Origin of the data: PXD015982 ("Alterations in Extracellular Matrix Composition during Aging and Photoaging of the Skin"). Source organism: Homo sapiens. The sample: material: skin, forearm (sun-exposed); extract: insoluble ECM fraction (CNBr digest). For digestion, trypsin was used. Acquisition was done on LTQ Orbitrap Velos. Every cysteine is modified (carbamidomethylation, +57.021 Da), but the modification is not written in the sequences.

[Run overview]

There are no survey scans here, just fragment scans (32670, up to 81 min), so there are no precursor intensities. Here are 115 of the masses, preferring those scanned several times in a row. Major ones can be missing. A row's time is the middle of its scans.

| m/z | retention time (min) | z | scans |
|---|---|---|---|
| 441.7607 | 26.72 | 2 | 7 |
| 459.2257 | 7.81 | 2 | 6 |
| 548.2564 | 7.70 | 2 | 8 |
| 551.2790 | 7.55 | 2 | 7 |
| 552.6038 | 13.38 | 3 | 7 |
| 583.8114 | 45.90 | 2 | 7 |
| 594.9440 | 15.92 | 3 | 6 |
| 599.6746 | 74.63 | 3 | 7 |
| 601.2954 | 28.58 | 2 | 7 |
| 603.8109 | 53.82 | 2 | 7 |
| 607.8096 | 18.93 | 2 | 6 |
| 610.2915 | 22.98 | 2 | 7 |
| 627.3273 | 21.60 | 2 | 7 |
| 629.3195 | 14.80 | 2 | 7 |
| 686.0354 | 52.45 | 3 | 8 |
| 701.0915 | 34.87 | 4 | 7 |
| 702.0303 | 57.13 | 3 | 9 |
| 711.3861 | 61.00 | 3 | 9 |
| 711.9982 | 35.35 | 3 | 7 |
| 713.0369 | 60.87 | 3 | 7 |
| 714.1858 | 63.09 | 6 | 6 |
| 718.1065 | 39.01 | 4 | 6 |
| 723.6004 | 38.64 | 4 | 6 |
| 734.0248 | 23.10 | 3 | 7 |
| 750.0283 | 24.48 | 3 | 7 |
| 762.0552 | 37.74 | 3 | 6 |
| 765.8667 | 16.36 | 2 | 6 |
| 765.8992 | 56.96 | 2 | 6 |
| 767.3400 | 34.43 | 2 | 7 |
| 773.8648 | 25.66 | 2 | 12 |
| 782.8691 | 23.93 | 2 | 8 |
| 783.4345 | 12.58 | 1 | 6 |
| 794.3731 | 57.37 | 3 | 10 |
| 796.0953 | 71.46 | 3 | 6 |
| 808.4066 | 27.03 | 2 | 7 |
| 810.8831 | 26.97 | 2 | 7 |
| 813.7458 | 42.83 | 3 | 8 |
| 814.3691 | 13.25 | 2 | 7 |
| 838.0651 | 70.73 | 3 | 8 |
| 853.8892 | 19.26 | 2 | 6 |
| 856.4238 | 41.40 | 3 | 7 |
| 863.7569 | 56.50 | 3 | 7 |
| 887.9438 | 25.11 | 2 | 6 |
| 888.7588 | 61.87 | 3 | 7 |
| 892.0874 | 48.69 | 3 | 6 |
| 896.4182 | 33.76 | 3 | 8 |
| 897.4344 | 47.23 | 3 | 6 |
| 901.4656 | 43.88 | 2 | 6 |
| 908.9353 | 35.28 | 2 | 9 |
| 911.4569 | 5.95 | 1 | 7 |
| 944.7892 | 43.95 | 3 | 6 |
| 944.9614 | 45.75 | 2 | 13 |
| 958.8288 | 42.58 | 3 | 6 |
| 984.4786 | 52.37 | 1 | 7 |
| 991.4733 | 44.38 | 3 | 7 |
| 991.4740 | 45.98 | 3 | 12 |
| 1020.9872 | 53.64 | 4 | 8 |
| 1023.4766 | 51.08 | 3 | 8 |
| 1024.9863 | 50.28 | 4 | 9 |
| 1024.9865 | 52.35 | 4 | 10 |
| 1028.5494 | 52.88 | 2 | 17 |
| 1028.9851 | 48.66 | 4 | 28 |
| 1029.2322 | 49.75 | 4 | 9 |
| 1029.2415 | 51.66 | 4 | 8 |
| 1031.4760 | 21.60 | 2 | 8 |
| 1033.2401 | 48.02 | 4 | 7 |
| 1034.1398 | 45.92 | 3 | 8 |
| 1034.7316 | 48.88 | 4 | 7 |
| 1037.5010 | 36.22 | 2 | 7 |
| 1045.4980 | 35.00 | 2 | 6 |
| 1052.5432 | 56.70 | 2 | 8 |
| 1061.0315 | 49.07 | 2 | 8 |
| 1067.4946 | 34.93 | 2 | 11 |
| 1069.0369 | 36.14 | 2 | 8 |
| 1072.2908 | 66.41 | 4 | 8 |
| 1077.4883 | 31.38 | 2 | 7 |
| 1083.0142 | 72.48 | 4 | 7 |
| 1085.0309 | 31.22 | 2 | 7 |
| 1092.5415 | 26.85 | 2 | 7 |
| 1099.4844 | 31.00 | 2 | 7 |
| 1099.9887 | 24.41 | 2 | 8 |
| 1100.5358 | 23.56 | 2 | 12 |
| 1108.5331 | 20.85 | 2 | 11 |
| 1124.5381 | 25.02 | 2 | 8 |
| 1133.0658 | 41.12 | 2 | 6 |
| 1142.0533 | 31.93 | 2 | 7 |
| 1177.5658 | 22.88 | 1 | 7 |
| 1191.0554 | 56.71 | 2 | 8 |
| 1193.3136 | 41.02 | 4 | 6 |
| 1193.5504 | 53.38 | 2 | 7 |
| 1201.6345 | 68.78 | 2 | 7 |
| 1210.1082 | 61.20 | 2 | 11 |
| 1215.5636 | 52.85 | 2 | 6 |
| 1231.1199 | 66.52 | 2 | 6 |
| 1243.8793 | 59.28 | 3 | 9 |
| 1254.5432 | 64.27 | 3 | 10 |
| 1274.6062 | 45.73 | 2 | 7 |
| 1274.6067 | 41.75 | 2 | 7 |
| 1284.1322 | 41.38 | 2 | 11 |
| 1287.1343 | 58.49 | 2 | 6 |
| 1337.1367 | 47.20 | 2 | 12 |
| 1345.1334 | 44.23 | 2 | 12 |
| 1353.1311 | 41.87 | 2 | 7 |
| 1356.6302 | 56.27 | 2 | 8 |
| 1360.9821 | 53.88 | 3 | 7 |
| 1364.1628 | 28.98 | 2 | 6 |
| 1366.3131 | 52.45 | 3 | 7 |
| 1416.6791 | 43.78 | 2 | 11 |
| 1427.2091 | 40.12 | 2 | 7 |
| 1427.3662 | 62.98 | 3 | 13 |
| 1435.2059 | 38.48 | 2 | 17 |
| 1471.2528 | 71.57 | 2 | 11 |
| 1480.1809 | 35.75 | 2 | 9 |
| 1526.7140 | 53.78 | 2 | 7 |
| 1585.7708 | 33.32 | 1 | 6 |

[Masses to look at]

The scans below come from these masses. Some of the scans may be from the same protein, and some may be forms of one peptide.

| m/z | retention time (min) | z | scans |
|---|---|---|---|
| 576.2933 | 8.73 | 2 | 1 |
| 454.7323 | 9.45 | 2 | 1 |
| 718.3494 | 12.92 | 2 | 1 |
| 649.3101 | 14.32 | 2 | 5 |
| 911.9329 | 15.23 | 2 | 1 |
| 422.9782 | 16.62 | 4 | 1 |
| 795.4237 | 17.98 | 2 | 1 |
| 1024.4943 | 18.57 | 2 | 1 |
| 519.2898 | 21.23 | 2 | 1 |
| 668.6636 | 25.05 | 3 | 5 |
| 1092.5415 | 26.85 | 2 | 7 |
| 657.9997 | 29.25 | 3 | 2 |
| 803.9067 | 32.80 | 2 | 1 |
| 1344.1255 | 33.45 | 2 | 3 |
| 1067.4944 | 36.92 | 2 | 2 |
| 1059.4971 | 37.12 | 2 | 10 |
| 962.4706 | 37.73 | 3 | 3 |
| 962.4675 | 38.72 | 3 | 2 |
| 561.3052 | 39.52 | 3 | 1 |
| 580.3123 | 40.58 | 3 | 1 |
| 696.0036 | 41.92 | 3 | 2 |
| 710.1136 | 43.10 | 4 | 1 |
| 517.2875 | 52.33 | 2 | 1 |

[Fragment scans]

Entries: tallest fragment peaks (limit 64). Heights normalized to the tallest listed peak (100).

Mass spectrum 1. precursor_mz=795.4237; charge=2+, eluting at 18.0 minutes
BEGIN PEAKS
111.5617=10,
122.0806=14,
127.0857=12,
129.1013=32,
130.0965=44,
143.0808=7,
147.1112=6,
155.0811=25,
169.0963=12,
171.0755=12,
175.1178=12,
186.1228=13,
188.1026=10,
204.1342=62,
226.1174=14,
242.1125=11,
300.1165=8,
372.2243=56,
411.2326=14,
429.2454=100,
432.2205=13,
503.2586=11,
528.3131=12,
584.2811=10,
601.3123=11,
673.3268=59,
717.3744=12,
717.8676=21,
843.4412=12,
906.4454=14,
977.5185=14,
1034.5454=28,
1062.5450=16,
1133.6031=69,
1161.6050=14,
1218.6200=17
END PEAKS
Peptide call: AGERGVPGPP(ox)GAVGPAGK (confidence 20%); or AGERGVP(ox)GPPGAVGPAGK (confidence 15%)
Same sequence; the site is what is uncertain.
Source protein: Collagen alpha-1(I) chain (COL1A1, P02452), if the peptide is right
Identified fragments for the first candidate:
* 147.1112 = y1
* 204.1342 = y2
* 372.2243 = y4
* 429.2454 = y5
* 528.3131 = y6
* 1161.6050 = b13
* 1218.6200 = b14
* 129.1013 = y1-H2O
* 186.1228 = y2-H2O
* 1133.6031 = a13
* 226.1174 = int(GPA)
* 242.1125 = int(P(ox)GA)

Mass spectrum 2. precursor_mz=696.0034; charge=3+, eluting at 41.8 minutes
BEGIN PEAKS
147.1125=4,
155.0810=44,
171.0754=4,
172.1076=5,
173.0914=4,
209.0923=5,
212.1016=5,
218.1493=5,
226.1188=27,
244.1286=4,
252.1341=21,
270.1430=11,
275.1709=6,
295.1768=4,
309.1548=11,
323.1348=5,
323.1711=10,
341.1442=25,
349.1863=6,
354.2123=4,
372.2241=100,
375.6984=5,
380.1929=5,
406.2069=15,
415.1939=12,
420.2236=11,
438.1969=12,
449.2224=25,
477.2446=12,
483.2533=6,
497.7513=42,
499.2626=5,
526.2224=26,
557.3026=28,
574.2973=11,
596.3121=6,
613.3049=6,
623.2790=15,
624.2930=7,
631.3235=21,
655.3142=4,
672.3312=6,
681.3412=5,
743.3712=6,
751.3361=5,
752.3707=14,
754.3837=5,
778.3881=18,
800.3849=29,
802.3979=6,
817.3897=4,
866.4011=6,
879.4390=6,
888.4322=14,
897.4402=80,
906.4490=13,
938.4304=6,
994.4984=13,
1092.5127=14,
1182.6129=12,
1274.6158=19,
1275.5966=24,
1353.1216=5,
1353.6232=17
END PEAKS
Peptide call: GEPGPPGPAGFAGPPGADGQPGAK (confidence 99%)
Source protein: Collagen alpha-1(I) chain (COL1A1, P02452)
Identified fragments:
* 147.1125 = y1
* 218.1493 = y2
* 275.1709 = y3
* 372.2241 = y4
* 557.3026 = y6
* 672.3312 = y7
* 743.3712 = y8
* 800.3849 = y9
* 897.4402 = y10
* 449.2224 = y10 2+
* 994.4984 = y11
* 497.7513 = y11 2+
* 341.1442 = b4
* 438.1969 = b5
* 817.3897 = b10
* 1092.5127 = b13
* 354.2123 = y4-H2O
* 483.2533 = y5-NH3
* 879.4390 = y10-H2O
* 323.1348 = b4-H2O
* 155.0810 = int(PG)
* 226.1188 = int(QP)
* 252.1341 = int(PGP)
* 309.1548 = int(GPPG)
* 323.1711 = int(PGPA)
* 349.1863 = int(PGPP)
* 380.1929 = int(PGPAG)
* 406.2069 = int(PGPPG)
* 420.2236 = int(PPGPA)
* 477.2446 = int(PPGPAG)
* 526.2224 = int(PGADGQ)

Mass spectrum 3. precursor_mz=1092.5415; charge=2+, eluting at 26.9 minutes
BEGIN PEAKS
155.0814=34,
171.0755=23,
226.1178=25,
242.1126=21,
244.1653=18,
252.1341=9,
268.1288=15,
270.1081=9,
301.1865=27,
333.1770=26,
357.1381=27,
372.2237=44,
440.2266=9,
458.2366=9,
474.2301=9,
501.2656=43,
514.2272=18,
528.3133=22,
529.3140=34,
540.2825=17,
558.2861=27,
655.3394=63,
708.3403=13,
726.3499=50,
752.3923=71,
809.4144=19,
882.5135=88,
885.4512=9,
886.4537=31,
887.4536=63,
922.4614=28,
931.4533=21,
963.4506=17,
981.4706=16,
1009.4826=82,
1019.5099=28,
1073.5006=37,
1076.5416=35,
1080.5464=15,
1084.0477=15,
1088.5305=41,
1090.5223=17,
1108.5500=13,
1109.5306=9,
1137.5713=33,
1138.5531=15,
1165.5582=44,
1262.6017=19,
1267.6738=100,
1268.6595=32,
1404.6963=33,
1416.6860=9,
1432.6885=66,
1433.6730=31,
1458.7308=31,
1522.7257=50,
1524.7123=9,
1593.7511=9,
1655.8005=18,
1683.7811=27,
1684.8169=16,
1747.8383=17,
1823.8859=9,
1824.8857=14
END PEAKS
Peptide call: GETGPAGRPGEVGPP(ox)GPPGPAGEK (confidence 40%)
Source protein: Collagen alpha-1(I) chain (COL1A1, P02452), if the peptide is right
Identified fragments:
* 333.1770 = y3
* 501.2656 = y5
* 558.2861 = y6
* 655.3394 = y7
* 752.3923 = y8
* 809.4144 = y9
* 922.4614 = y10
* 1019.5099 = y11
* 1076.5416 = y12
* 1458.7308 = y16
* 726.3499 = b8
* 1009.4826 = b11
* 1108.5500 = b12
* 1165.5582 = b13
* 1262.6017 = b14
* 1432.6885 = b16
* 1683.7811 = b19
* 540.2825 = y6-H2O
* 270.1081 = b3-H2O
* 708.3403 = b8-H2O
* 1090.5223 = b12-H2O
* 981.4706 = a11
* 1080.5464 = a12
* 1655.8005 = a19
* 226.1178 = int(GPA)
* 252.1341 = int(GPP)
* 268.1288 = int(GPP(ox))
* 440.2266 = int(RPGE)

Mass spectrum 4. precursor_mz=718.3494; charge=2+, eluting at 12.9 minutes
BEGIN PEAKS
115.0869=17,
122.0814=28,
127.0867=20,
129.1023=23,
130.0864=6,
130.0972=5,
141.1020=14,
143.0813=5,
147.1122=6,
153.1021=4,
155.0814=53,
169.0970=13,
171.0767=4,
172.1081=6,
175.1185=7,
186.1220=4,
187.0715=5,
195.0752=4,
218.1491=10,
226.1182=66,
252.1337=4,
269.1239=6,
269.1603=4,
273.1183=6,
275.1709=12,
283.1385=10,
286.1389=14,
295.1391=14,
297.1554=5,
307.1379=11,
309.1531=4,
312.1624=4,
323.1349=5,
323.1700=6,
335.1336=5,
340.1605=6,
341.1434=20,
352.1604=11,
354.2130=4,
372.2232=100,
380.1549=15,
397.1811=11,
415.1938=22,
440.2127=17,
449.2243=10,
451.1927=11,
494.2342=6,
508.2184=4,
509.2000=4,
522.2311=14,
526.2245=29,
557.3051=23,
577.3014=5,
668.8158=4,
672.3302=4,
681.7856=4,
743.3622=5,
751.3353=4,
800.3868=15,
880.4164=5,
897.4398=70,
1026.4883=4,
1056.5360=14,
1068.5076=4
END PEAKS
Peptide call: AAGPAGNPGADGQPGAK (confidence 99%)
Source protein: Collagen alpha-1(I) chain (COL1A1, P02452)
Identified fragments:
* 147.1122 = y1
* 218.1491 = y2
* 275.1709 = y3
* 372.2232 = y4
* 557.3051 = y6
* 672.3302 = y7
* 743.3622 = y8
* 800.3868 = y9
* 897.4398 = y10
* 449.2243 = y10 2+
* 1068.5076 = y12
* 143.0813 = b2
* 297.1554 = b4
* 129.1023 = y1-H2O
* 130.0864 = y1-NH3
* 354.2130 = y4-H2O
* 880.4164 = y10-NH3
* 522.2311 = b7-NH3
* 115.0869 = a2
* 172.1081 = a3
* 269.1603 = a4
* 226.1182 = int(AGP)
* 269.1239 = int(GNP)
* 283.1385 = int(GQP)
* 340.1605 = int(PAGN)
* 341.1434 = int(PGAD)
* 494.2342 = int(PAGNPG)
* 526.2245 = int(PGADGQ)

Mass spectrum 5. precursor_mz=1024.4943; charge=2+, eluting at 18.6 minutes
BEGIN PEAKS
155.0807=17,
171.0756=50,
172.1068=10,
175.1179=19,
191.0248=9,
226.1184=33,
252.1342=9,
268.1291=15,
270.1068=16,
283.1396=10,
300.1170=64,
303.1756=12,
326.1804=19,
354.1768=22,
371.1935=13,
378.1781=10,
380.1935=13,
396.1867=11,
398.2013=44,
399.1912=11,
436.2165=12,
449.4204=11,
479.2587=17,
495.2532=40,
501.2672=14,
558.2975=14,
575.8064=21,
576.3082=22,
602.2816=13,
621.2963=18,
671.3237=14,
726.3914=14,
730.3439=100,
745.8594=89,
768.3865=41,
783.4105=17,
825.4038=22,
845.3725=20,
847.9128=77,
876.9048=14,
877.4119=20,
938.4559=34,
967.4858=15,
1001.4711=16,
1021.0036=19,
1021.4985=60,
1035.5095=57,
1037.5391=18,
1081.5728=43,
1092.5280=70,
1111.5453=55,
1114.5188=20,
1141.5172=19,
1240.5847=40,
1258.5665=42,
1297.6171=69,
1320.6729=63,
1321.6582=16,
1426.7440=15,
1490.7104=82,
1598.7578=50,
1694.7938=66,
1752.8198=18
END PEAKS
Peptide call: GPAGAPGDKGESGPSGPAGPTGAR (confidence 99%)
Source protein: Collagen alpha-1(I) chain (COL1A1, P02452)
Identified fragments:
* 175.1179 = y1
* 303.1756 = y3
* 558.2975 = y6
* 726.3914 = y8
* 783.4105 = y9
* 967.4858 = y11
* 1111.5453 = y13
* 1240.5847 = y14
* 1297.6171 = y15
* 1694.7938 = y19
* 847.9128 = y19 2+
* 155.0807 = b2
* 226.1184 = b3
* 283.1396 = b4
* 354.1768 = b5
* 1490.7104 = b18
* 745.8594 = b18 2+
* 938.4559 = y22-H2O 2+
* 326.1804 = a5
* 270.1068 = int(PGD)
* 398.2013 = int(PGDK)

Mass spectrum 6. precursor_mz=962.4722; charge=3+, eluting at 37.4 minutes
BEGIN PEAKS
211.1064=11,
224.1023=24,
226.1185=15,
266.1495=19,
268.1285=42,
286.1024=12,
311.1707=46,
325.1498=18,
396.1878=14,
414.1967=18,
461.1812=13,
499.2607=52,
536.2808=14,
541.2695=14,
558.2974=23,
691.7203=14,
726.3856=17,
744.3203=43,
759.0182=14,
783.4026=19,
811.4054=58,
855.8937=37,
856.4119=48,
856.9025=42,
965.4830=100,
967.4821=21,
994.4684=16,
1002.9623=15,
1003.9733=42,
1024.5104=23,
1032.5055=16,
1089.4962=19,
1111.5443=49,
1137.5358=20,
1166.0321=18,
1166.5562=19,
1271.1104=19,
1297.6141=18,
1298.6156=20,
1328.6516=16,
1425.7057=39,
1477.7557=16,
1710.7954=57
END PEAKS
Peptide call: GLTGP(ox)IGPP(ox)GPAGAP(ox)GDKGESGPSGPAGPTGAR (confidence 35%)
Source protein: Collagen alpha-1(I) chain (COL1A1, P02452), if the peptide is right
Identified fragments:
* 558.2974 = y6
* 726.3856 = y8
* 783.4026 = y9
* 967.4821 = y11
* 1024.5104 = y12
* 1111.5443 = y13
* 1297.6141 = y15
* 1425.7057 = y16
* 1710.7954 = y19
* 855.8937 = y19 2+
* 1003.9733 = y23 2+
* 1137.5358 = y26 2+
* 1166.0321 = y27 2+
* 541.2695 = y6-NH3
* 1298.6156 = y30-H2O 2+
* 311.1707 = b4-H2O
* 211.1064 = int(PP(ox))
* 226.1185 = int(GPA)
* 268.1285 = int(GPP(ox))
* 286.1024 = int(P(ox)GD)
* 325.1498 = int(GPP(ox)G)
* 396.1878 = int(P(ox)GPAG)
* 414.1967 = int(P(ox)GDK)

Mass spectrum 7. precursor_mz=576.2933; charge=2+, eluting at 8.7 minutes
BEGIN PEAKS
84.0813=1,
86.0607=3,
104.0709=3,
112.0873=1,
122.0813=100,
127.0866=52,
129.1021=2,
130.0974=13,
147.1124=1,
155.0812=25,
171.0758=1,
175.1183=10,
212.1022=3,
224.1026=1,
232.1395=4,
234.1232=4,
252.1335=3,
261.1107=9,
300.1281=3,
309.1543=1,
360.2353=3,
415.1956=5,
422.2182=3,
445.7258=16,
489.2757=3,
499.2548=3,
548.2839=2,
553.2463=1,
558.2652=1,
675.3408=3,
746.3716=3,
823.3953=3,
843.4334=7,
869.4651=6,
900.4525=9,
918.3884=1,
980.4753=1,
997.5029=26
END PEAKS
Peptide call: GPPGPAGEEGKR (confidence 99%)
Source protein: Collagen alpha-1(I) chain (COL1A1, P02452)
Identified fragments:
* 175.1183 = y1
* 360.2353 = y3
* 489.2757 = y4
* 675.3408 = y6
* 746.3716 = y7
* 843.4334 = y8
* 422.2182 = y8 2+
* 900.4525 = y9
* 997.5029 = y10
* 499.2548 = y10 2+
* 155.0812 = b2
* 252.1335 = b3
* 309.1543 = b4
* 980.4753 = y10-NH3
* 234.1232 = b3-H2O
* 127.0866 = a2
* 84.0813 = Imm-K-NH3
* 112.0873 = Imm-R-NH3

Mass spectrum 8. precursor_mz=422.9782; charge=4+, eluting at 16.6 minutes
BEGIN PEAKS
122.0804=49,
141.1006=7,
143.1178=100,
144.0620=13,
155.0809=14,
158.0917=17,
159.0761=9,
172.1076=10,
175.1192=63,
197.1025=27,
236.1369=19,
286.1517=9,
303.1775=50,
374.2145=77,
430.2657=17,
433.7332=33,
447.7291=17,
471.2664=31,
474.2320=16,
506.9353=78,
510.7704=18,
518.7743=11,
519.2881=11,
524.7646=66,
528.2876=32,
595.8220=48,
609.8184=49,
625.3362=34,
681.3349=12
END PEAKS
Peptide call: GLPGERGRP(ox)GAPGPAGAR (confidence 20%); or GLP(ox)GERGRPGAPGPAGAR (confidence 15%)
Same sequence; the site is what is uncertain.
Source protein: Collagen alpha-1(I) chain (COL1A1, P02452), if the peptide is right
Identified fragments for the first candidate:
* 175.1192 = y1
* 303.1775 = y3
* 374.2145 = y4
* 471.2664 = y5
* 236.1369 = y5 2+
* 528.2876 = y6
* 625.3362 = y7
* 433.7332 = y10 2+
* 506.9353 = y16 3+
* 609.8184 = b13 2+
* 158.0917 = y1-NH3
* 286.1517 = y3-NH3
* 143.1178 = a2
* 155.0809 = int(PG)

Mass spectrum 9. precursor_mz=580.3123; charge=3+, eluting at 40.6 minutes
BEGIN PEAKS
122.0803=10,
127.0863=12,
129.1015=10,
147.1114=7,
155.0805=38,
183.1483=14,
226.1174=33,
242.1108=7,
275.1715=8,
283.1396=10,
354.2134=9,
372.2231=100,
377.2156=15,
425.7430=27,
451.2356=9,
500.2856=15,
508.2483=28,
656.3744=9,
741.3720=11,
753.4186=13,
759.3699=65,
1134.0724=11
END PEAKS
Peptide call: GPAGPAGPPGPIGNVGAPGAK (confidence 99%)
Source protein: Collagen alpha-1(I) chain (COL1A1, P02452)
Identified fragments:
* 147.1114 = y1
* 275.1715 = y3
* 372.2231 = y4
* 500.2856 = y6
* 155.0805 = b2
* 226.1174 = b3
* 283.1396 = b4
* 451.2356 = b6
* 508.2483 = b7
* 759.3699 = b10
* 129.1015 = y1-H2O
* 354.2134 = y4-H2O
* 741.3720 = b10-H2O
* 127.0863 = a2

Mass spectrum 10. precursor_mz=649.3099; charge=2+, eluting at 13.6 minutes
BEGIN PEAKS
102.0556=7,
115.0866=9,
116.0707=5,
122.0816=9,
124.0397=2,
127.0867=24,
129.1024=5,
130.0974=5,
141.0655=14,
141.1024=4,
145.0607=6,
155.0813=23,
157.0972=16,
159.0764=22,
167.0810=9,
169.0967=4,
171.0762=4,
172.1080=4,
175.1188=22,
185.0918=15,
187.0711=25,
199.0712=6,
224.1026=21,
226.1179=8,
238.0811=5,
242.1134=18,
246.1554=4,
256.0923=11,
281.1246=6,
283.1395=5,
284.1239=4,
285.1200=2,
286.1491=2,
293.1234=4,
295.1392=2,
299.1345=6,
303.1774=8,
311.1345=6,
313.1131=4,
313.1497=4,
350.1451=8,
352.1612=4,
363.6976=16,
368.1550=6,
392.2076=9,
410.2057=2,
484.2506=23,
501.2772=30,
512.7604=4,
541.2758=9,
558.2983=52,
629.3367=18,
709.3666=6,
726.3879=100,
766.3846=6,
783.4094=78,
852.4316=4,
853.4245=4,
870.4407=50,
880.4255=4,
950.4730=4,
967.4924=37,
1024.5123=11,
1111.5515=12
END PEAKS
Against scan 5, this peptide measures about 750.37 Da lighter. Shared peaks include scan 5's y1, y3, y6, y8, y9, y11 and y13.
Peptide call: GESGPSGPAGPTGAR (confidence 99%)
Source protein: Collagen alpha-1(I) chain (COL1A1, P02452)
Identified fragments:
* 175.1188 = y1
* 246.1554 = y2
* 303.1774 = y3
* 501.2772 = y5
* 558.2983 = y6
* 629.3367 = y7
* 726.3879 = y8
* 363.6976 = y8 2+
* 783.4094 = y9
* 392.2076 = y9 2+
* 870.4407 = y10
* 967.4924 = y11
* 484.2506 = y11 2+
* 1024.5123 = y12
* 512.7604 = y12 2+
* 1111.5515 = y13
* 187.0711 = b2
* 286.1491 = y3-NH3
* 541.2758 = y6-NH3
* 709.3666 = y8-NH3
* 766.3846 = y9-NH3
* 852.4316 = y10-H2O
* 950.4730 = y11-NH3
* 256.0923 = b3-H2O
* 313.1131 = b4-H2O
* 159.0764 = a2
* 127.0867 = int(GP-CO)
* 141.1024 = int(PA-CO)
* 145.0607 = int(SG)
* 155.0813 = int(GP)
* 157.0972 = int(PS-CO)
* 167.0810 = int(PS-H2O)
* 169.0967 = int(PA)
* 185.0918 = int(PS)
* 224.1026 = int(SGP-H2O)
* 226.1179 = int(GPA)
* 242.1134 = int(SGP)
* 283.1395 = int(GPAG)
* 299.1345 = int(GPSG)
* 313.1497 = int(SGPA)
* 410.2057 = int(PSGPA)
* 102.0556 = Imm-E

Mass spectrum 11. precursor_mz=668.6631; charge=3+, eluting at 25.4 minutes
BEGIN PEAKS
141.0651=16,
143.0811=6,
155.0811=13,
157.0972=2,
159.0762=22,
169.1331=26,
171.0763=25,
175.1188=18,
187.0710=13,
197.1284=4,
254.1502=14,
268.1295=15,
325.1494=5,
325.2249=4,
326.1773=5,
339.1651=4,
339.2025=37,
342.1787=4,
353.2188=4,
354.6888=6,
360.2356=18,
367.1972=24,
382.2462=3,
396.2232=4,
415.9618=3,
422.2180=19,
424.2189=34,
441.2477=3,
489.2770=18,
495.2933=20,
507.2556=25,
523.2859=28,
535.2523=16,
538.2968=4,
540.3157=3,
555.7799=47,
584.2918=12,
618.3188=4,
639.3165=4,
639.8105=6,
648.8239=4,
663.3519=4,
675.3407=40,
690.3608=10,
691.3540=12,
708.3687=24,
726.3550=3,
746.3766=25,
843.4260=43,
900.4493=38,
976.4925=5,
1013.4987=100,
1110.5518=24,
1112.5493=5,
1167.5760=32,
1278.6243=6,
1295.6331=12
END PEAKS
Compared with scan 7, this peptide measures about 852.40 Da heavier. The peaks in common include that scan's y1, y3, y4, y6, y7, y8, y8 2+ and y9.
Peptide call: GEP(ox)GPVGVQGPP(ox)GPAGEEGKR (confidence 70%)
Source protein: Collagen alpha-1(I) chain (COL1A1, P02452), if the peptide is right
Identified fragments:
* 175.1188 = y1
* 360.2356 = y3
* 489.2770 = y4
* 618.3188 = y5
* 675.3407 = y6
* 746.3766 = y7
* 843.4260 = y8
* 422.2180 = y8 2+
* 900.4493 = y9
* 1013.4987 = y10
* 507.2556 = y10 2+
* 1110.5518 = y11
* 555.7799 = y11 2+
* 1167.5760 = y12
* 584.2918 = y12 2+
* 1295.6331 = y13
* 187.0710 = b2
* 639.3165 = y13-H2O 2+
* 639.8105 = y13-NH3 2+
* 535.2523 = b6-H2O
* 159.0762 = a2
* 143.0811 = int(P(ox)G-CO)
* 155.0811 = int(GP)
* 157.0972 = int(VG)
* 169.1331 = int(PV-CO)
* 171.0763 = int(P(ox)G)
* 197.1284 = int(PV)
* 254.1502 = int(GPV)
* 268.1295 = int(P(ox)GP)
* 325.1494 = int(GPP(ox)G)
* 339.1651 = int(P(ox)GPA)
* 342.1787 = int(GVQG)
* 353.2188 = int(PVGV)
* 367.1972 = int(P(ox)GPV)
* 424.2189 = int(P(ox)GPVG)
* 523.2859 = int(P(ox)GPVGV)
* 538.2968 = int(PVGVQG)

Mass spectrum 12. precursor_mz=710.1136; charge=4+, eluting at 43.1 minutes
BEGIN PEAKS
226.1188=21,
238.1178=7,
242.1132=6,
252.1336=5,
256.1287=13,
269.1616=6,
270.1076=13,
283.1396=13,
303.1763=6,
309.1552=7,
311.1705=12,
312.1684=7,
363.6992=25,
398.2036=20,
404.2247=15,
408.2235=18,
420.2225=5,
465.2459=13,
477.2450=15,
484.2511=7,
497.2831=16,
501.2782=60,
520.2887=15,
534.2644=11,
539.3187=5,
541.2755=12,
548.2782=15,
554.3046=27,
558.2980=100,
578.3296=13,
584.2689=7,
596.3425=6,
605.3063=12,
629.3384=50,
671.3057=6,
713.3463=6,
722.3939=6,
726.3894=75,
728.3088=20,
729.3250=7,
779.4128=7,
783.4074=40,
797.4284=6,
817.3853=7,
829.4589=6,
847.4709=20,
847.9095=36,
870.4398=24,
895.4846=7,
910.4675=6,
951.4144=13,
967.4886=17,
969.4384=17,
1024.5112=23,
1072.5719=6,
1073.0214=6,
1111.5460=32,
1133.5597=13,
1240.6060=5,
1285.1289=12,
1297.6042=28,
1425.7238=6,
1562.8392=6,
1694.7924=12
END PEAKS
Compared with scan 5, the neutral mass is about 789.45 Da heavier. Recurring here: scan 5's y8, y9, y11, y13, y14, y15, y19 and y19 2+. Moved by the same mass: scan 5's b4 to 1072.5719 (b13 here).
Peptide call: GLTGPIGPPGPAGAPGDKGESGPSGPAGPTGAR (confidence 90%)
Source protein: Collagen alpha-1(I) chain (COL1A1, P02452)
Identified fragments:
* 303.1763 = y3
* 404.2247 = y4
* 501.2782 = y5
* 558.2980 = y6
* 629.3384 = y7
* 726.3894 = y8
* 363.6992 = y8 2+
* 783.4074 = y9
* 870.4398 = y10
* 967.4886 = y11
* 484.2511 = y11 2+
* 1024.5112 = y12
* 1111.5460 = y13
* 1240.6060 = y14
* 1297.6042 = y15
* 1425.7238 = y16
* 713.3463 = y16 2+
* 1694.7924 = y19
* 847.9095 = y19 2+
* 1073.0214 = y25 2+
* 539.3187 = b6
* 596.3425 = b7
* 847.4709 = b10
* 1072.5719 = b13
* 541.2755 = y6-NH3
* 311.1705 = b4-H2O
* 408.2235 = b5-H2O
* 578.3296 = b7-H2O
* 829.4589 = b10-H2O
* 226.1188 = int(GPA)
* 238.1178 = int(TGP-H2O)
* 242.1132 = int(SGP)
* 252.1336 = int(GPP)
* 256.1287 = int(TGP)
* 270.1076 = int(PGD)
* 283.1396 = int(GPAG)
* 309.1552 = int(GPPG)
* 398.2036 = int(PGDK)
* 420.2225 = int(PPGPA)
* 477.2450 = int(PPGPAG)
* 584.2689 = int(PGDKGE)

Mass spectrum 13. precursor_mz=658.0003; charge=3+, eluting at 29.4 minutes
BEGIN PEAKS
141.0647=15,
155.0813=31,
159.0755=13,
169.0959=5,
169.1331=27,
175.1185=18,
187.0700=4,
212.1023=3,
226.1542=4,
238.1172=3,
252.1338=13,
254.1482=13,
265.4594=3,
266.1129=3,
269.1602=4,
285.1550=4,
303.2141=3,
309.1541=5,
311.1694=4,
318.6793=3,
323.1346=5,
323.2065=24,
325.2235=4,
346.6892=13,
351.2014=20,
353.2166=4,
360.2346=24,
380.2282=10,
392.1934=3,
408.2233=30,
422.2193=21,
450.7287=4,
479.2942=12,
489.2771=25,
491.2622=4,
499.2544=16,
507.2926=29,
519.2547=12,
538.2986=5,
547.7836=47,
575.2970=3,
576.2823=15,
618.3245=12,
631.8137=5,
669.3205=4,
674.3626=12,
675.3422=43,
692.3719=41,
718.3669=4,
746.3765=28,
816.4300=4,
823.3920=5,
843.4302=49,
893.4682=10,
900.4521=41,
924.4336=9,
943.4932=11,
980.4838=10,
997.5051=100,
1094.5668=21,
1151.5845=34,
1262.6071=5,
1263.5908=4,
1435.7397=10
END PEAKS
Relative to scan 7, the neutral mass is about 820.41 Da heavier. The peaks in common include scan 7's y4, y6, y7, y8, y8 2+, y9, y10 and y10 2+.
Peptide call: GEPGPVGVQGPPGPAGEEGKR (confidence 99%)
Source protein: Collagen alpha-1(I) chain (COL1A1, P02452)
Identified fragments:
* 175.1185 = y1
* 303.2141 = y2
* 360.2346 = y3
* 489.2771 = y4
* 618.3245 = y5
* 675.3422 = y6
* 746.3765 = y7
* 843.4302 = y8
* 422.2193 = y8 2+
* 900.4521 = y9
* 450.7287 = y9 2+
* 997.5051 = y10
* 499.2544 = y10 2+
* 1094.5668 = y11
* 547.7836 = y11 2+
* 1151.5845 = y12
* 1435.7397 = y15
* 718.3669 = y15 2+
* 816.4300 = y17 2+
* 893.4682 = y19 2+
* 187.0700 = b2
* 980.4838 = y10-NH3
* 1262.6071 = y13-NH3
* 631.8137 = y13-NH3 2+
* 266.1129 = b3-H2O
* 323.1346 = b4-H2O
* 519.2547 = b6-H2O
* 159.0755 = a2
* 155.0813 = int(PG)
* 169.0959 = int(PA)
* 252.1338 = int(PGP)
* 254.1482 = int(GPV)
* 285.1550 = int(GVQ)
* 309.1541 = int(GPPG)
* 311.1694 = int(GPVG)
* 351.2014 = int(PGPV)
* 353.2166 = int(PVGV)
* 408.2233 = int(PGPVG)
* 507.2926 = int(PGPVGV)
* 538.2986 = int(PVGVQG)

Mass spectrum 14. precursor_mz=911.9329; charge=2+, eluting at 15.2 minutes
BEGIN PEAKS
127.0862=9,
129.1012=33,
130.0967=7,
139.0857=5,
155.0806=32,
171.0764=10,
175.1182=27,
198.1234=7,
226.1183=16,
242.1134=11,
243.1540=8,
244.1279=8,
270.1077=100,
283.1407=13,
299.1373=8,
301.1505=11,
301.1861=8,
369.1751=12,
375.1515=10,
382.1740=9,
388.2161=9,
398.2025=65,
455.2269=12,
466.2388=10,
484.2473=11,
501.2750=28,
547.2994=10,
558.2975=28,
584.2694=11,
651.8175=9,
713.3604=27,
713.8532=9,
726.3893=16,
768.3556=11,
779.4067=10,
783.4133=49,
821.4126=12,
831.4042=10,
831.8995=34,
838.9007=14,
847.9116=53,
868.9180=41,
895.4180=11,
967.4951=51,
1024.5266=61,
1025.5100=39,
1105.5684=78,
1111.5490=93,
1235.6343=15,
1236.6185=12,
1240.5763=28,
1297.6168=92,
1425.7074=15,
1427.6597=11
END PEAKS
Against scan 5, the neutral mass is about 225.12 Da lighter. The peaks in common include scan 5's y6, y8, y9, y11, y13, y14, y15 and y19 2+.
Peptide call: GAPGDKGESGPSGPAGPTGAR (confidence 99%)
Source protein: Collagen alpha-1(I) chain (COL1A1, P02452)
Identified fragments:
* 175.1182 = y1
* 501.2750 = y5
* 558.2975 = y6
* 726.3893 = y8
* 783.4133 = y9
* 967.4951 = y11
* 484.2473 = y11 2+
* 1024.5266 = y12
* 1111.5490 = y13
* 1240.5763 = y14
* 1297.6168 = y15
* 1425.7074 = y16
* 713.3604 = y16 2+
* 847.9116 = y19 2+
* 226.1183 = b3
* 283.1407 = b4
* 838.9007 = y19-H2O 2+
* 198.1234 = a3
* 127.0862 = int(PG-CO)
* 155.0806 = int(PG)
* 242.1134 = int(SGP)
* 244.1279 = int(DK)
* 270.1077 = int(PGD)
* 299.1373 = int(GPSG)
* 301.1505 = int(GDK)
* 398.2025 = int(PGDK)
* 455.2269 = int(PGDKG)
* 584.2694 = int(PGDKGE)

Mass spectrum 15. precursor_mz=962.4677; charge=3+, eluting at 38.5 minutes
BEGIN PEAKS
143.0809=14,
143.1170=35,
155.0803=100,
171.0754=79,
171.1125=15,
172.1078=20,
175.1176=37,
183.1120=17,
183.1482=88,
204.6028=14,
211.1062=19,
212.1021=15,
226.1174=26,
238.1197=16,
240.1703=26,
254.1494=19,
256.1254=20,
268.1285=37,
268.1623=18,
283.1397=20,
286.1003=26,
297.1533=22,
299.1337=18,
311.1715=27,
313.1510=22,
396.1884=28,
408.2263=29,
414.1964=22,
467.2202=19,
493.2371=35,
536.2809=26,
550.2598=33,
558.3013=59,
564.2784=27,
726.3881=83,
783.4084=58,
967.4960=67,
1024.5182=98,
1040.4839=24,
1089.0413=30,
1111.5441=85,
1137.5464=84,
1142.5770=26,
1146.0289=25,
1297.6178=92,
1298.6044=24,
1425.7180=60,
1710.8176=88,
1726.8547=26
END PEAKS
Peptide call: GLTGPIGPP(ox)GP(ox)AGAP(ox)GDKGESGPSGPAGPTGAR (confidence 20%); or GLTGP(ox)IGPP(ox)GPAGAP(ox)GDKGESGPSGPAGPTGAR (confidence 5%)
Same sequence; the site is what is uncertain.
Source protein: Collagen alpha-1(I) chain (COL1A1, P02452), if the peptide is right
Identified fragments for the first candidate:
* 175.1176 = y1
* 558.3013 = y6
* 726.3881 = y8
* 783.4084 = y9
* 967.4960 = y11
* 1024.5182 = y12
* 1111.5441 = y13
* 1297.6178 = y15
* 1425.7180 = y16
* 1710.8176 = y19
* 1040.4839 = y24 2+
* 171.1125 = b2
* 1298.6044 = y30-H2O 2+
* 254.1494 = b3-H2O
* 311.1715 = b4-H2O
* 408.2263 = b5-H2O
* 143.1170 = a2
* 143.0809 = int(P(ox)G-CO)
* 155.0803 = int(GP)
* 171.0754 = int(P(ox)G)
* 183.1120 = int(PP(ox)-CO)
* 211.1062 = int(PP(ox))
* 226.1174 = int(GPA)
* 268.1285 = int(GPP(ox))
* 283.1397 = int(GPAG)
* 299.1337 = int(GP(ox)AG)
* 313.1510 = int(P(ox)AGA)
* 414.1964 = int(P(ox)GDK)

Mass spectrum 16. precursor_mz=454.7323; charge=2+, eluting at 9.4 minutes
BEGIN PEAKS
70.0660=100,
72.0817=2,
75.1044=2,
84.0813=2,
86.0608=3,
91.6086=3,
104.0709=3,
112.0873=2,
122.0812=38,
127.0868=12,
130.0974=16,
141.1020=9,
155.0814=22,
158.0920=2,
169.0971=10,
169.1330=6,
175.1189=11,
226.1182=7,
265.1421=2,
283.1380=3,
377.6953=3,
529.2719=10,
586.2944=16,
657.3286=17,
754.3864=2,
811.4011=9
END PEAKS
Peptide call: PGPAGPAGER (confidence 99%)
Source protein: Collagen alpha-1(I) chain (COL1A1, P02452) (or a close relative)
Identified fragments:
* 175.1189 = y1
* 529.2719 = y5
* 265.1421 = y5 2+
* 586.2944 = y6
* 657.3286 = y7
* 754.3864 = y8
* 377.6953 = y8 2+
* 811.4011 = y9
* 155.0814 = b2
* 158.0920 = y1-NH3
* 127.0868 = a2
* 141.1020 = int(PA-CO)
* 169.0971 = int(PA)
* 226.1182 = int(GPA)
* 283.1380 = int(GPAG)
* 70.0660 = Imm-P
* 112.0873 = Imm-R-NH3

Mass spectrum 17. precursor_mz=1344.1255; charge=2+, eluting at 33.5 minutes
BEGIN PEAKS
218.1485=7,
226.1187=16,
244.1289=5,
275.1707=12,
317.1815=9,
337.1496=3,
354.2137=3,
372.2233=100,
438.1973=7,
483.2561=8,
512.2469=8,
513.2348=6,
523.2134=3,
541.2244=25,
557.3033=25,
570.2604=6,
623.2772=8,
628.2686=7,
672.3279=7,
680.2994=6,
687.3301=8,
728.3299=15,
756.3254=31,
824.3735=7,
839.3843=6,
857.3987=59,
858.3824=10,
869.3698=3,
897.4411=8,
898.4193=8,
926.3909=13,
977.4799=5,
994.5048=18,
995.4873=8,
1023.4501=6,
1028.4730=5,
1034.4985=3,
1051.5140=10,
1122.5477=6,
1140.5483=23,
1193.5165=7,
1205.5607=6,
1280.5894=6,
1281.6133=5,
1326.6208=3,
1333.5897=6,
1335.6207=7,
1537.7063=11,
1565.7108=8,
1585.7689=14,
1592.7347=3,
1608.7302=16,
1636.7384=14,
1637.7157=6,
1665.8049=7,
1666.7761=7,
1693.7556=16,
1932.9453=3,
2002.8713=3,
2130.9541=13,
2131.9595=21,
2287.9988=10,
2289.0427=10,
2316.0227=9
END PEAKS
Compared with scan 2, this peptide measures about 601.25 Da heavier. Shared peaks include that scan's y2, y3, y4, y6, y7, y10 and y11. Shifted by that mass: that scan's b13 to 1693.7556 (b19 here).
Peptide call: GAP(ox)GDRGEP(ox)GPP(ox)GPAGFAGPPGADGQPGAK (confidence 60%)
Source protein: Collagen alpha-1(I) chain (COL1A1, P02452), if the peptide is right
Identified fragments:
* 218.1485 = y2
* 275.1707 = y3
* 372.2233 = y4
* 557.3033 = y6
* 672.3279 = y7
* 897.4411 = y10
* 994.5048 = y11
* 1051.5140 = y12
* 1122.5477 = y13
* 1326.6208 = y15
* 570.2604 = b6
* 756.3254 = b8
* 869.3698 = b9
* 926.3909 = b10
* 1023.4501 = b11
* 1193.5165 = b13
* 1565.7108 = b17
* 1636.7384 = b18
* 1693.7556 = b19
* 2130.9541 = b24
* 2316.0227 = b26
* 354.2137 = y4-H2O
* 483.2561 = y5-NH3
* 977.4799 = y11-NH3
* 1034.4985 = y12-NH3
* 728.3299 = a8
* 1537.7063 = a17
* 1608.7302 = a18
* 1335.6207 = precursor-NH3 2+
* 226.1187 = int(QP)
* 438.1973 = int(P(ox)GPP(ox)G)
* 628.2686 = int(P(ox)GDRGE)
* 2131.9595 = b24 isotope

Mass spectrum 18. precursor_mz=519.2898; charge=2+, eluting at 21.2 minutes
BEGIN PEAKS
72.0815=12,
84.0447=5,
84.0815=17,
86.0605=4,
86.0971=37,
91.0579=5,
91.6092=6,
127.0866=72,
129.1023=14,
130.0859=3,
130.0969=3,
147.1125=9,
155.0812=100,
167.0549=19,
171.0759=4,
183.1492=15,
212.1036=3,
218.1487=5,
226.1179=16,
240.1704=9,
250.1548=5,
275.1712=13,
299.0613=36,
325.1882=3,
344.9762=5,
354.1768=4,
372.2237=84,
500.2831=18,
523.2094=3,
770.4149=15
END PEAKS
Against scan 9, the neutral mass is about 701.35 Da lighter. The peaks in common include that scan's b2, y1, y3, y4 and y6.
Peptide call: GPIGNVGAPGAK (confidence 99%)
Source protein: Collagen alpha-1(I) chain (COL1A1, P02452)
Identified fragments:
* 147.1125 = y1
* 218.1487 = y2
* 275.1712 = y3
* 372.2237 = y4
* 500.2831 = y6
* 770.4149 = y9
* 155.0812 = b2
* 325.1882 = b4
* 129.1023 = y1-H2O
* 130.0859 = y1-NH3
* 250.1548 = b3-H2O
* 127.0866 = a2
* 240.1704 = a3
* 226.1179 = int(GAP)
* 72.0815 = Imm-V
* 84.0815 = Imm-K-NH3
* 86.0971 = Imm-L/I

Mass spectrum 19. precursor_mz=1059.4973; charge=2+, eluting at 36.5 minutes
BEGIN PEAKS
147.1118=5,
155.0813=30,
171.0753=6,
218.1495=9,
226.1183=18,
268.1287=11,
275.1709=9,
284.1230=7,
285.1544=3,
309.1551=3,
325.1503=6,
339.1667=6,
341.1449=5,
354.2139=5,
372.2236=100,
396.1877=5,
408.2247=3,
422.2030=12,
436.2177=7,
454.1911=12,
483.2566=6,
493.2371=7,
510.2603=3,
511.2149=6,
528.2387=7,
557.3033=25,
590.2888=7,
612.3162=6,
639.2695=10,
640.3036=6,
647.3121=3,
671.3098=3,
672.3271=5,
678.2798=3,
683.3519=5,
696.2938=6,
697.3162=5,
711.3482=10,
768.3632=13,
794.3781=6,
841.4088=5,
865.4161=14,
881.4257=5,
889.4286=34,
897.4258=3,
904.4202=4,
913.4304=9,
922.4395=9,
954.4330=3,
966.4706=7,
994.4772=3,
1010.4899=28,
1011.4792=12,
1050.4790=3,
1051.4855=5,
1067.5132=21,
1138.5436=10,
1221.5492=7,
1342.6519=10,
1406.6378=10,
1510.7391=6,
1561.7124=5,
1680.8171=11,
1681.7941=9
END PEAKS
Against scan 2, this peptide measures about 31.99 Da heavier. Shared peaks include that scan's b4, y1, y2, y3, y4, y6 and y7.
Peptide call: GEPGPP(ox)GPAGFAGPP(ox)GADGQPGAK (confidence 65%); or GEPGP(ox)PGPAGFAGPP(ox)GADGQPGAK (confidence 5%)
Same sequence; the site is what is uncertain.
Source protein: Collagen alpha-1(I) chain (COL1A1, P02452), if the peptide is right
Identified fragments for the first candidate:
* 147.1118 = y1
* 218.1495 = y2
* 275.1709 = y3
* 372.2236 = y4
* 557.3033 = y6
* 672.3271 = y7
* 913.4304 = y10
* 1010.4899 = y11
* 1067.5132 = y12
* 1138.5436 = y13
* 1342.6519 = y15
* 1510.7391 = y17
* 1680.8171 = y19
* 889.4286 = y20 2+
* 966.4706 = y22 2+
* 284.1230 = b3
* 341.1449 = b4
* 1051.4855 = b12
* 1561.7124 = b18
* 354.2139 = y4-H2O
* 483.2566 = y5-NH3
* 1050.4790 = precursor-H2O 2+
* 155.0813 = int(PG)
* 171.0753 = int(P(ox)G)
* 226.1183 = int(QP)
* 268.1287 = int(GPP(ox))
* 325.1503 = int(GPP(ox)G)
* 339.1667 = int(P(ox)GPA)
* 396.1877 = int(P(ox)GPAG)
* 422.2030 = int(PGPP(ox)G)
* 436.2177 = int(PP(ox)GPA)
* 454.1911 = int(PP(ox)GAD)
* 493.2371 = int(PP(ox)GPAG)
* 511.2149 = int(PP(ox)GADG)

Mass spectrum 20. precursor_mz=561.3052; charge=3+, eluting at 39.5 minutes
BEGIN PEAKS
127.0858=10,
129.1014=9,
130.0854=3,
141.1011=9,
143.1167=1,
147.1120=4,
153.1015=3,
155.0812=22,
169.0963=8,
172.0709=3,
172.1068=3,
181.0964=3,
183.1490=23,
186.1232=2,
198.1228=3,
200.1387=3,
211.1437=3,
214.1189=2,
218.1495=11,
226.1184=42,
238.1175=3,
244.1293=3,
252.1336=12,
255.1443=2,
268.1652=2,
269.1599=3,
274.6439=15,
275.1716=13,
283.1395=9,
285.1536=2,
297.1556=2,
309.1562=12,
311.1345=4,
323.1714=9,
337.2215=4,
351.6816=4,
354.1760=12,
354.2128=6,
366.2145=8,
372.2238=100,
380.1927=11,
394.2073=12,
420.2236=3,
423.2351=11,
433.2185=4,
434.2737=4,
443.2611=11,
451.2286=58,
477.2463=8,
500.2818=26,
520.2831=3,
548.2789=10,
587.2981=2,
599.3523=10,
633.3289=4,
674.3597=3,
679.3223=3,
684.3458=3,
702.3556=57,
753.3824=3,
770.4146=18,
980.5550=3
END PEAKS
Compared with scan 9, this peptide measures about 57.02 Da lighter. Shared peaks include scan 9's y1, y3, y4 and y6. Shifted by that mass: scan 9's b3 to 169.0963 (b2 here), b4 to 226.1184 (b3 here), b6 to 394.2073 (b5 here), b7 to 451.2286 (b6 here), b10 to 702.3556 (b9 here).
Peptide call: PAGPAGPPGPIGNVGAPGAK (confidence 99%)
Source protein: Collagen alpha-1(I) chain (COL1A1, P02452)
Identified fragments:
* 147.1120 = y1
* 218.1495 = y2
* 275.1716 = y3
* 372.2238 = y4
* 443.2611 = y5
* 500.2818 = y6
* 599.3523 = y7
* 770.4146 = y9
* 980.5550 = y11
* 169.0963 = b2
* 226.1184 = b3
* 323.1714 = b4
* 394.2073 = b5
* 451.2286 = b6
* 548.2789 = b7
* 702.3556 = b9
* 129.1014 = y1-H2O
* 130.0854 = y1-NH3
* 200.1387 = y2-H2O
* 354.2128 = y4-H2O
* 753.3824 = y9-NH3
* 433.2185 = b6-H2O
* 684.3458 = b9-H2O
* 141.1011 = a2
* 198.1228 = a3
* 366.2145 = a5
* 423.2351 = a6
* 520.2831 = a7
* 674.3597 = a9
* 127.0858 = int(GP-CO)
* 155.0812 = int(GP)
* 172.0709 = int(GN)
* 183.1490 = int(PI-CO)
* 186.1232 = int(NV-CO)
* 211.1437 = int(PI)
* 214.1189 = int(NV)
* 252.1336 = int(GPP)
* 268.1652 = int(GPI)
* 283.1395 = int(GPAG)
* 285.1536 = int(IGN)
* 297.1556 = int(AGPA)
* 309.1562 = int(GPPG)
* 420.2236 = int(PAGPP)
* 477.2463 = int(PAGPPG)

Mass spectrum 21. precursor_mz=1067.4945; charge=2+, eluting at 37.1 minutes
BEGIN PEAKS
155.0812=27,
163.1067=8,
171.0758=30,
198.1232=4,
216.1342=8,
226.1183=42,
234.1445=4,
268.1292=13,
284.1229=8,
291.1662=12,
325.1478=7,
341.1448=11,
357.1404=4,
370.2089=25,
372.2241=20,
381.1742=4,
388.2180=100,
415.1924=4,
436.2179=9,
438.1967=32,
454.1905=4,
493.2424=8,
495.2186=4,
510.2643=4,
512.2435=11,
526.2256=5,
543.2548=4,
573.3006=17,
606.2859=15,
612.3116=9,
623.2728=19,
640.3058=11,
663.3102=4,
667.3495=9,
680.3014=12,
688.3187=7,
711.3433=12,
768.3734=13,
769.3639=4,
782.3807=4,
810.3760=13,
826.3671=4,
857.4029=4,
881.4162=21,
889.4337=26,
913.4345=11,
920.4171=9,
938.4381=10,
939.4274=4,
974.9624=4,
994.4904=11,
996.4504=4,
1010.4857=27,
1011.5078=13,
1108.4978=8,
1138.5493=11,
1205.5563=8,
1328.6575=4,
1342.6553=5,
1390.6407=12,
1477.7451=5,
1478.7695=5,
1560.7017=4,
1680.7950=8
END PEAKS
Peptide call: unassigned

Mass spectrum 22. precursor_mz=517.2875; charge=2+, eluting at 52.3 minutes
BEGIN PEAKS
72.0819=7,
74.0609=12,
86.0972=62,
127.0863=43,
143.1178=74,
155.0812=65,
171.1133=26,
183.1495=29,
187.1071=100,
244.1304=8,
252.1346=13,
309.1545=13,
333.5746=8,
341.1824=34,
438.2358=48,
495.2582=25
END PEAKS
Peptide call: GLTGPIGPPGPA (confidence 99%)
Source protein: Collagen alpha-1(I) chain (COL1A1, P02452) (or a close relative)
Identified fragments:
* 187.1071 = y2
* 244.1304 = y3
* 341.1824 = y4
* 438.2358 = y5
* 495.2582 = y6
* 171.1133 = b2
* 143.1178 = a2
* 127.0863 = int(GP-CO)
* 155.0812 = int(GP)
* 252.1346 = int(GPP)
* 309.1545 = int(GPPG)
* 74.0609 = Imm-T
* 86.0972 = Imm-L/I

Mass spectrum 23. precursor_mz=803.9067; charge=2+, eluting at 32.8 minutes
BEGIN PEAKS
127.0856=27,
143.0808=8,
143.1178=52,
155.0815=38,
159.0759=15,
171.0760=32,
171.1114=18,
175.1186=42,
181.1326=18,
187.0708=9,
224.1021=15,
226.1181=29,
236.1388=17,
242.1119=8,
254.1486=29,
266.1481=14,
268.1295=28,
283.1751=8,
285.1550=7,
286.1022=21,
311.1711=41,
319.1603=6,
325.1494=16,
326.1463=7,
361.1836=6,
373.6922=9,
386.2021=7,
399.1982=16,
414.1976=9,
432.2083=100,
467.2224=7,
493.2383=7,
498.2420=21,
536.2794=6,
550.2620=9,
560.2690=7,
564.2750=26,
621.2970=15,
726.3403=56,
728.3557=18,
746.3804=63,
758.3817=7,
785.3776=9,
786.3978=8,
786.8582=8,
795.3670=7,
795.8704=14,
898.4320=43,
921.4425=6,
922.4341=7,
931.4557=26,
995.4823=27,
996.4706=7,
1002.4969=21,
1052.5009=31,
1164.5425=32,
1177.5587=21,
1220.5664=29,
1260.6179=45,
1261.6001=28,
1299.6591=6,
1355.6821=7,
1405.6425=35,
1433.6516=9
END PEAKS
Peptide call: GLTGP(ox)IGPP(ox)GPAGAP(ox)GDK (confidence 75%)
Source protein: Collagen alpha-1(I) chain (COL1A1, P02452), if the peptide is right
Identified fragments:
* 319.1603 = y3
* 432.2083 = y4
* 560.2690 = y6
* 728.3557 = y8
* 785.3776 = y9
* 898.4320 = y10
* 995.4823 = y11
* 498.2420 = y11 2+
* 1052.5009 = y12
* 171.1114 = b2
* 414.1976 = y4-H2O
* 1260.6179 = y14-H2O
* 1261.6001 = y14-NH3
* 254.1486 = b3-H2O
* 311.1711 = b4-H2O
* 143.1178 = a2
* 226.1181 = int(GPA)
* 242.1119 = int(GAP(ox))
* 268.1295 = int(GPP(ox))
* 286.1022 = int(P(ox)GD)
* 325.1494 = int(GPP(ox)G)
* 467.2224 = int(P(ox)GPAGA)
* 493.2383 = int(PP(ox)GPAG)

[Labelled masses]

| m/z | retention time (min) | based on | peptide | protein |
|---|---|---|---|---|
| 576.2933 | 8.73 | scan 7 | GPPGPAGEEGKR | COL1A1 |
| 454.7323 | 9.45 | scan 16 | PGPAGPAGER | COL1A1 (or a close relative) |
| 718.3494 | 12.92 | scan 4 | AAGPAGNPGADGQPGAK | COL1A1 |
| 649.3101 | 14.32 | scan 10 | GESGPSGPAGPTGAR | COL1A1 |
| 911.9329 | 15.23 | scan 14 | GAPGDKGESGPSGPAGPTGAR | COL1A1 |
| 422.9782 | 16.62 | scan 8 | GLPGERGRP(ox)GAPGPAGAR (only a guess) | COL1A1, if the peptide is right |
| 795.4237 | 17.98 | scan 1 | AGERGVPGPP(ox)GAVGPAGK (only a guess) | COL1A1, if the peptide is right |
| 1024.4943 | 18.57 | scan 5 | GPAGAPGDKGESGPSGPAGPTGAR | COL1A1 |
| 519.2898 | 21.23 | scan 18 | GPIGNVGAPGAK | COL1A1 |
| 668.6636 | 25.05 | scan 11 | GEP(ox)GPVGVQGPP(ox)GPAGEEGKR (uncertain) | COL1A1, if the peptide is right |
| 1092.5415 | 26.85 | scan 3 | GETGPAGRPGEVGPP(ox)GPPGPAGEK (only a guess) | COL1A1, if the peptide is right |
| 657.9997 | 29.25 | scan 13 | GEPGPVGVQGPPGPAGEEGKR | COL1A1 |
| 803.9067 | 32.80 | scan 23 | GLTGP(ox)IGPP(ox)GPAGAP(ox)GDK (uncertain) | COL1A1, if the peptide is right |
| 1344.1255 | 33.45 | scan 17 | GAP(ox)GDRGEP(ox)GPP(ox)GPAGFAGPPGADGQPGAK (uncertain) | COL1A1, if the peptide is right |
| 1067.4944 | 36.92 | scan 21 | no label | - |
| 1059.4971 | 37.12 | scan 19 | GEPGPP(ox)GPAGFAGPP(ox)GADGQPGAK (uncertain) | COL1A1, if the peptide is right |
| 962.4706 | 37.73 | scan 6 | GLTGP(ox)IGPP(ox)GPAGAP(ox)GDKGESGPSGPAGPTGAR (only a guess) | COL1A1, if the peptide is right |
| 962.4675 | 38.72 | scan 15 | GLTGPIGPP(ox)GP(ox)AGAP(ox)GDKGESGPSGPAGPTGAR (only a guess) | COL1A1, if the peptide is right |
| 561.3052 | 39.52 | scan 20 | PAGPAGPPGPIGNVGAPGAK | COL1A1 |
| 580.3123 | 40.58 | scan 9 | GPAGPAGPPGPIGNVGAPGAK | COL1A1 |
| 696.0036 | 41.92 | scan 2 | GEPGPPGPAGFAGPPGADGQPGAK | COL1A1 |
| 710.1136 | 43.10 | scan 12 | GLTGPIGPPGPAGAPGDKGESGPSGPAGPTGAR | COL1A1 |
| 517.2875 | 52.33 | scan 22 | GLTGPIGPPGPA | COL1A1 (or a close relative) |

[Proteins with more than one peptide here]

- Scans 2, 4, 5, 7, 9, 10, 12, 13, 14, 16, 18, 20 and 22: 13 peptides of Collagen alpha-1(I) chain (COL1A1, P02452). These scans cover residues 381-397, 449-469, 622-631, 764-796, 803-826 and 842-862 of its 1464 residues. 2 of the peptides could also come from a close relative. Scans 1, 3, 6, 8, 11, 15, 17, 19 and 23 may belong here too.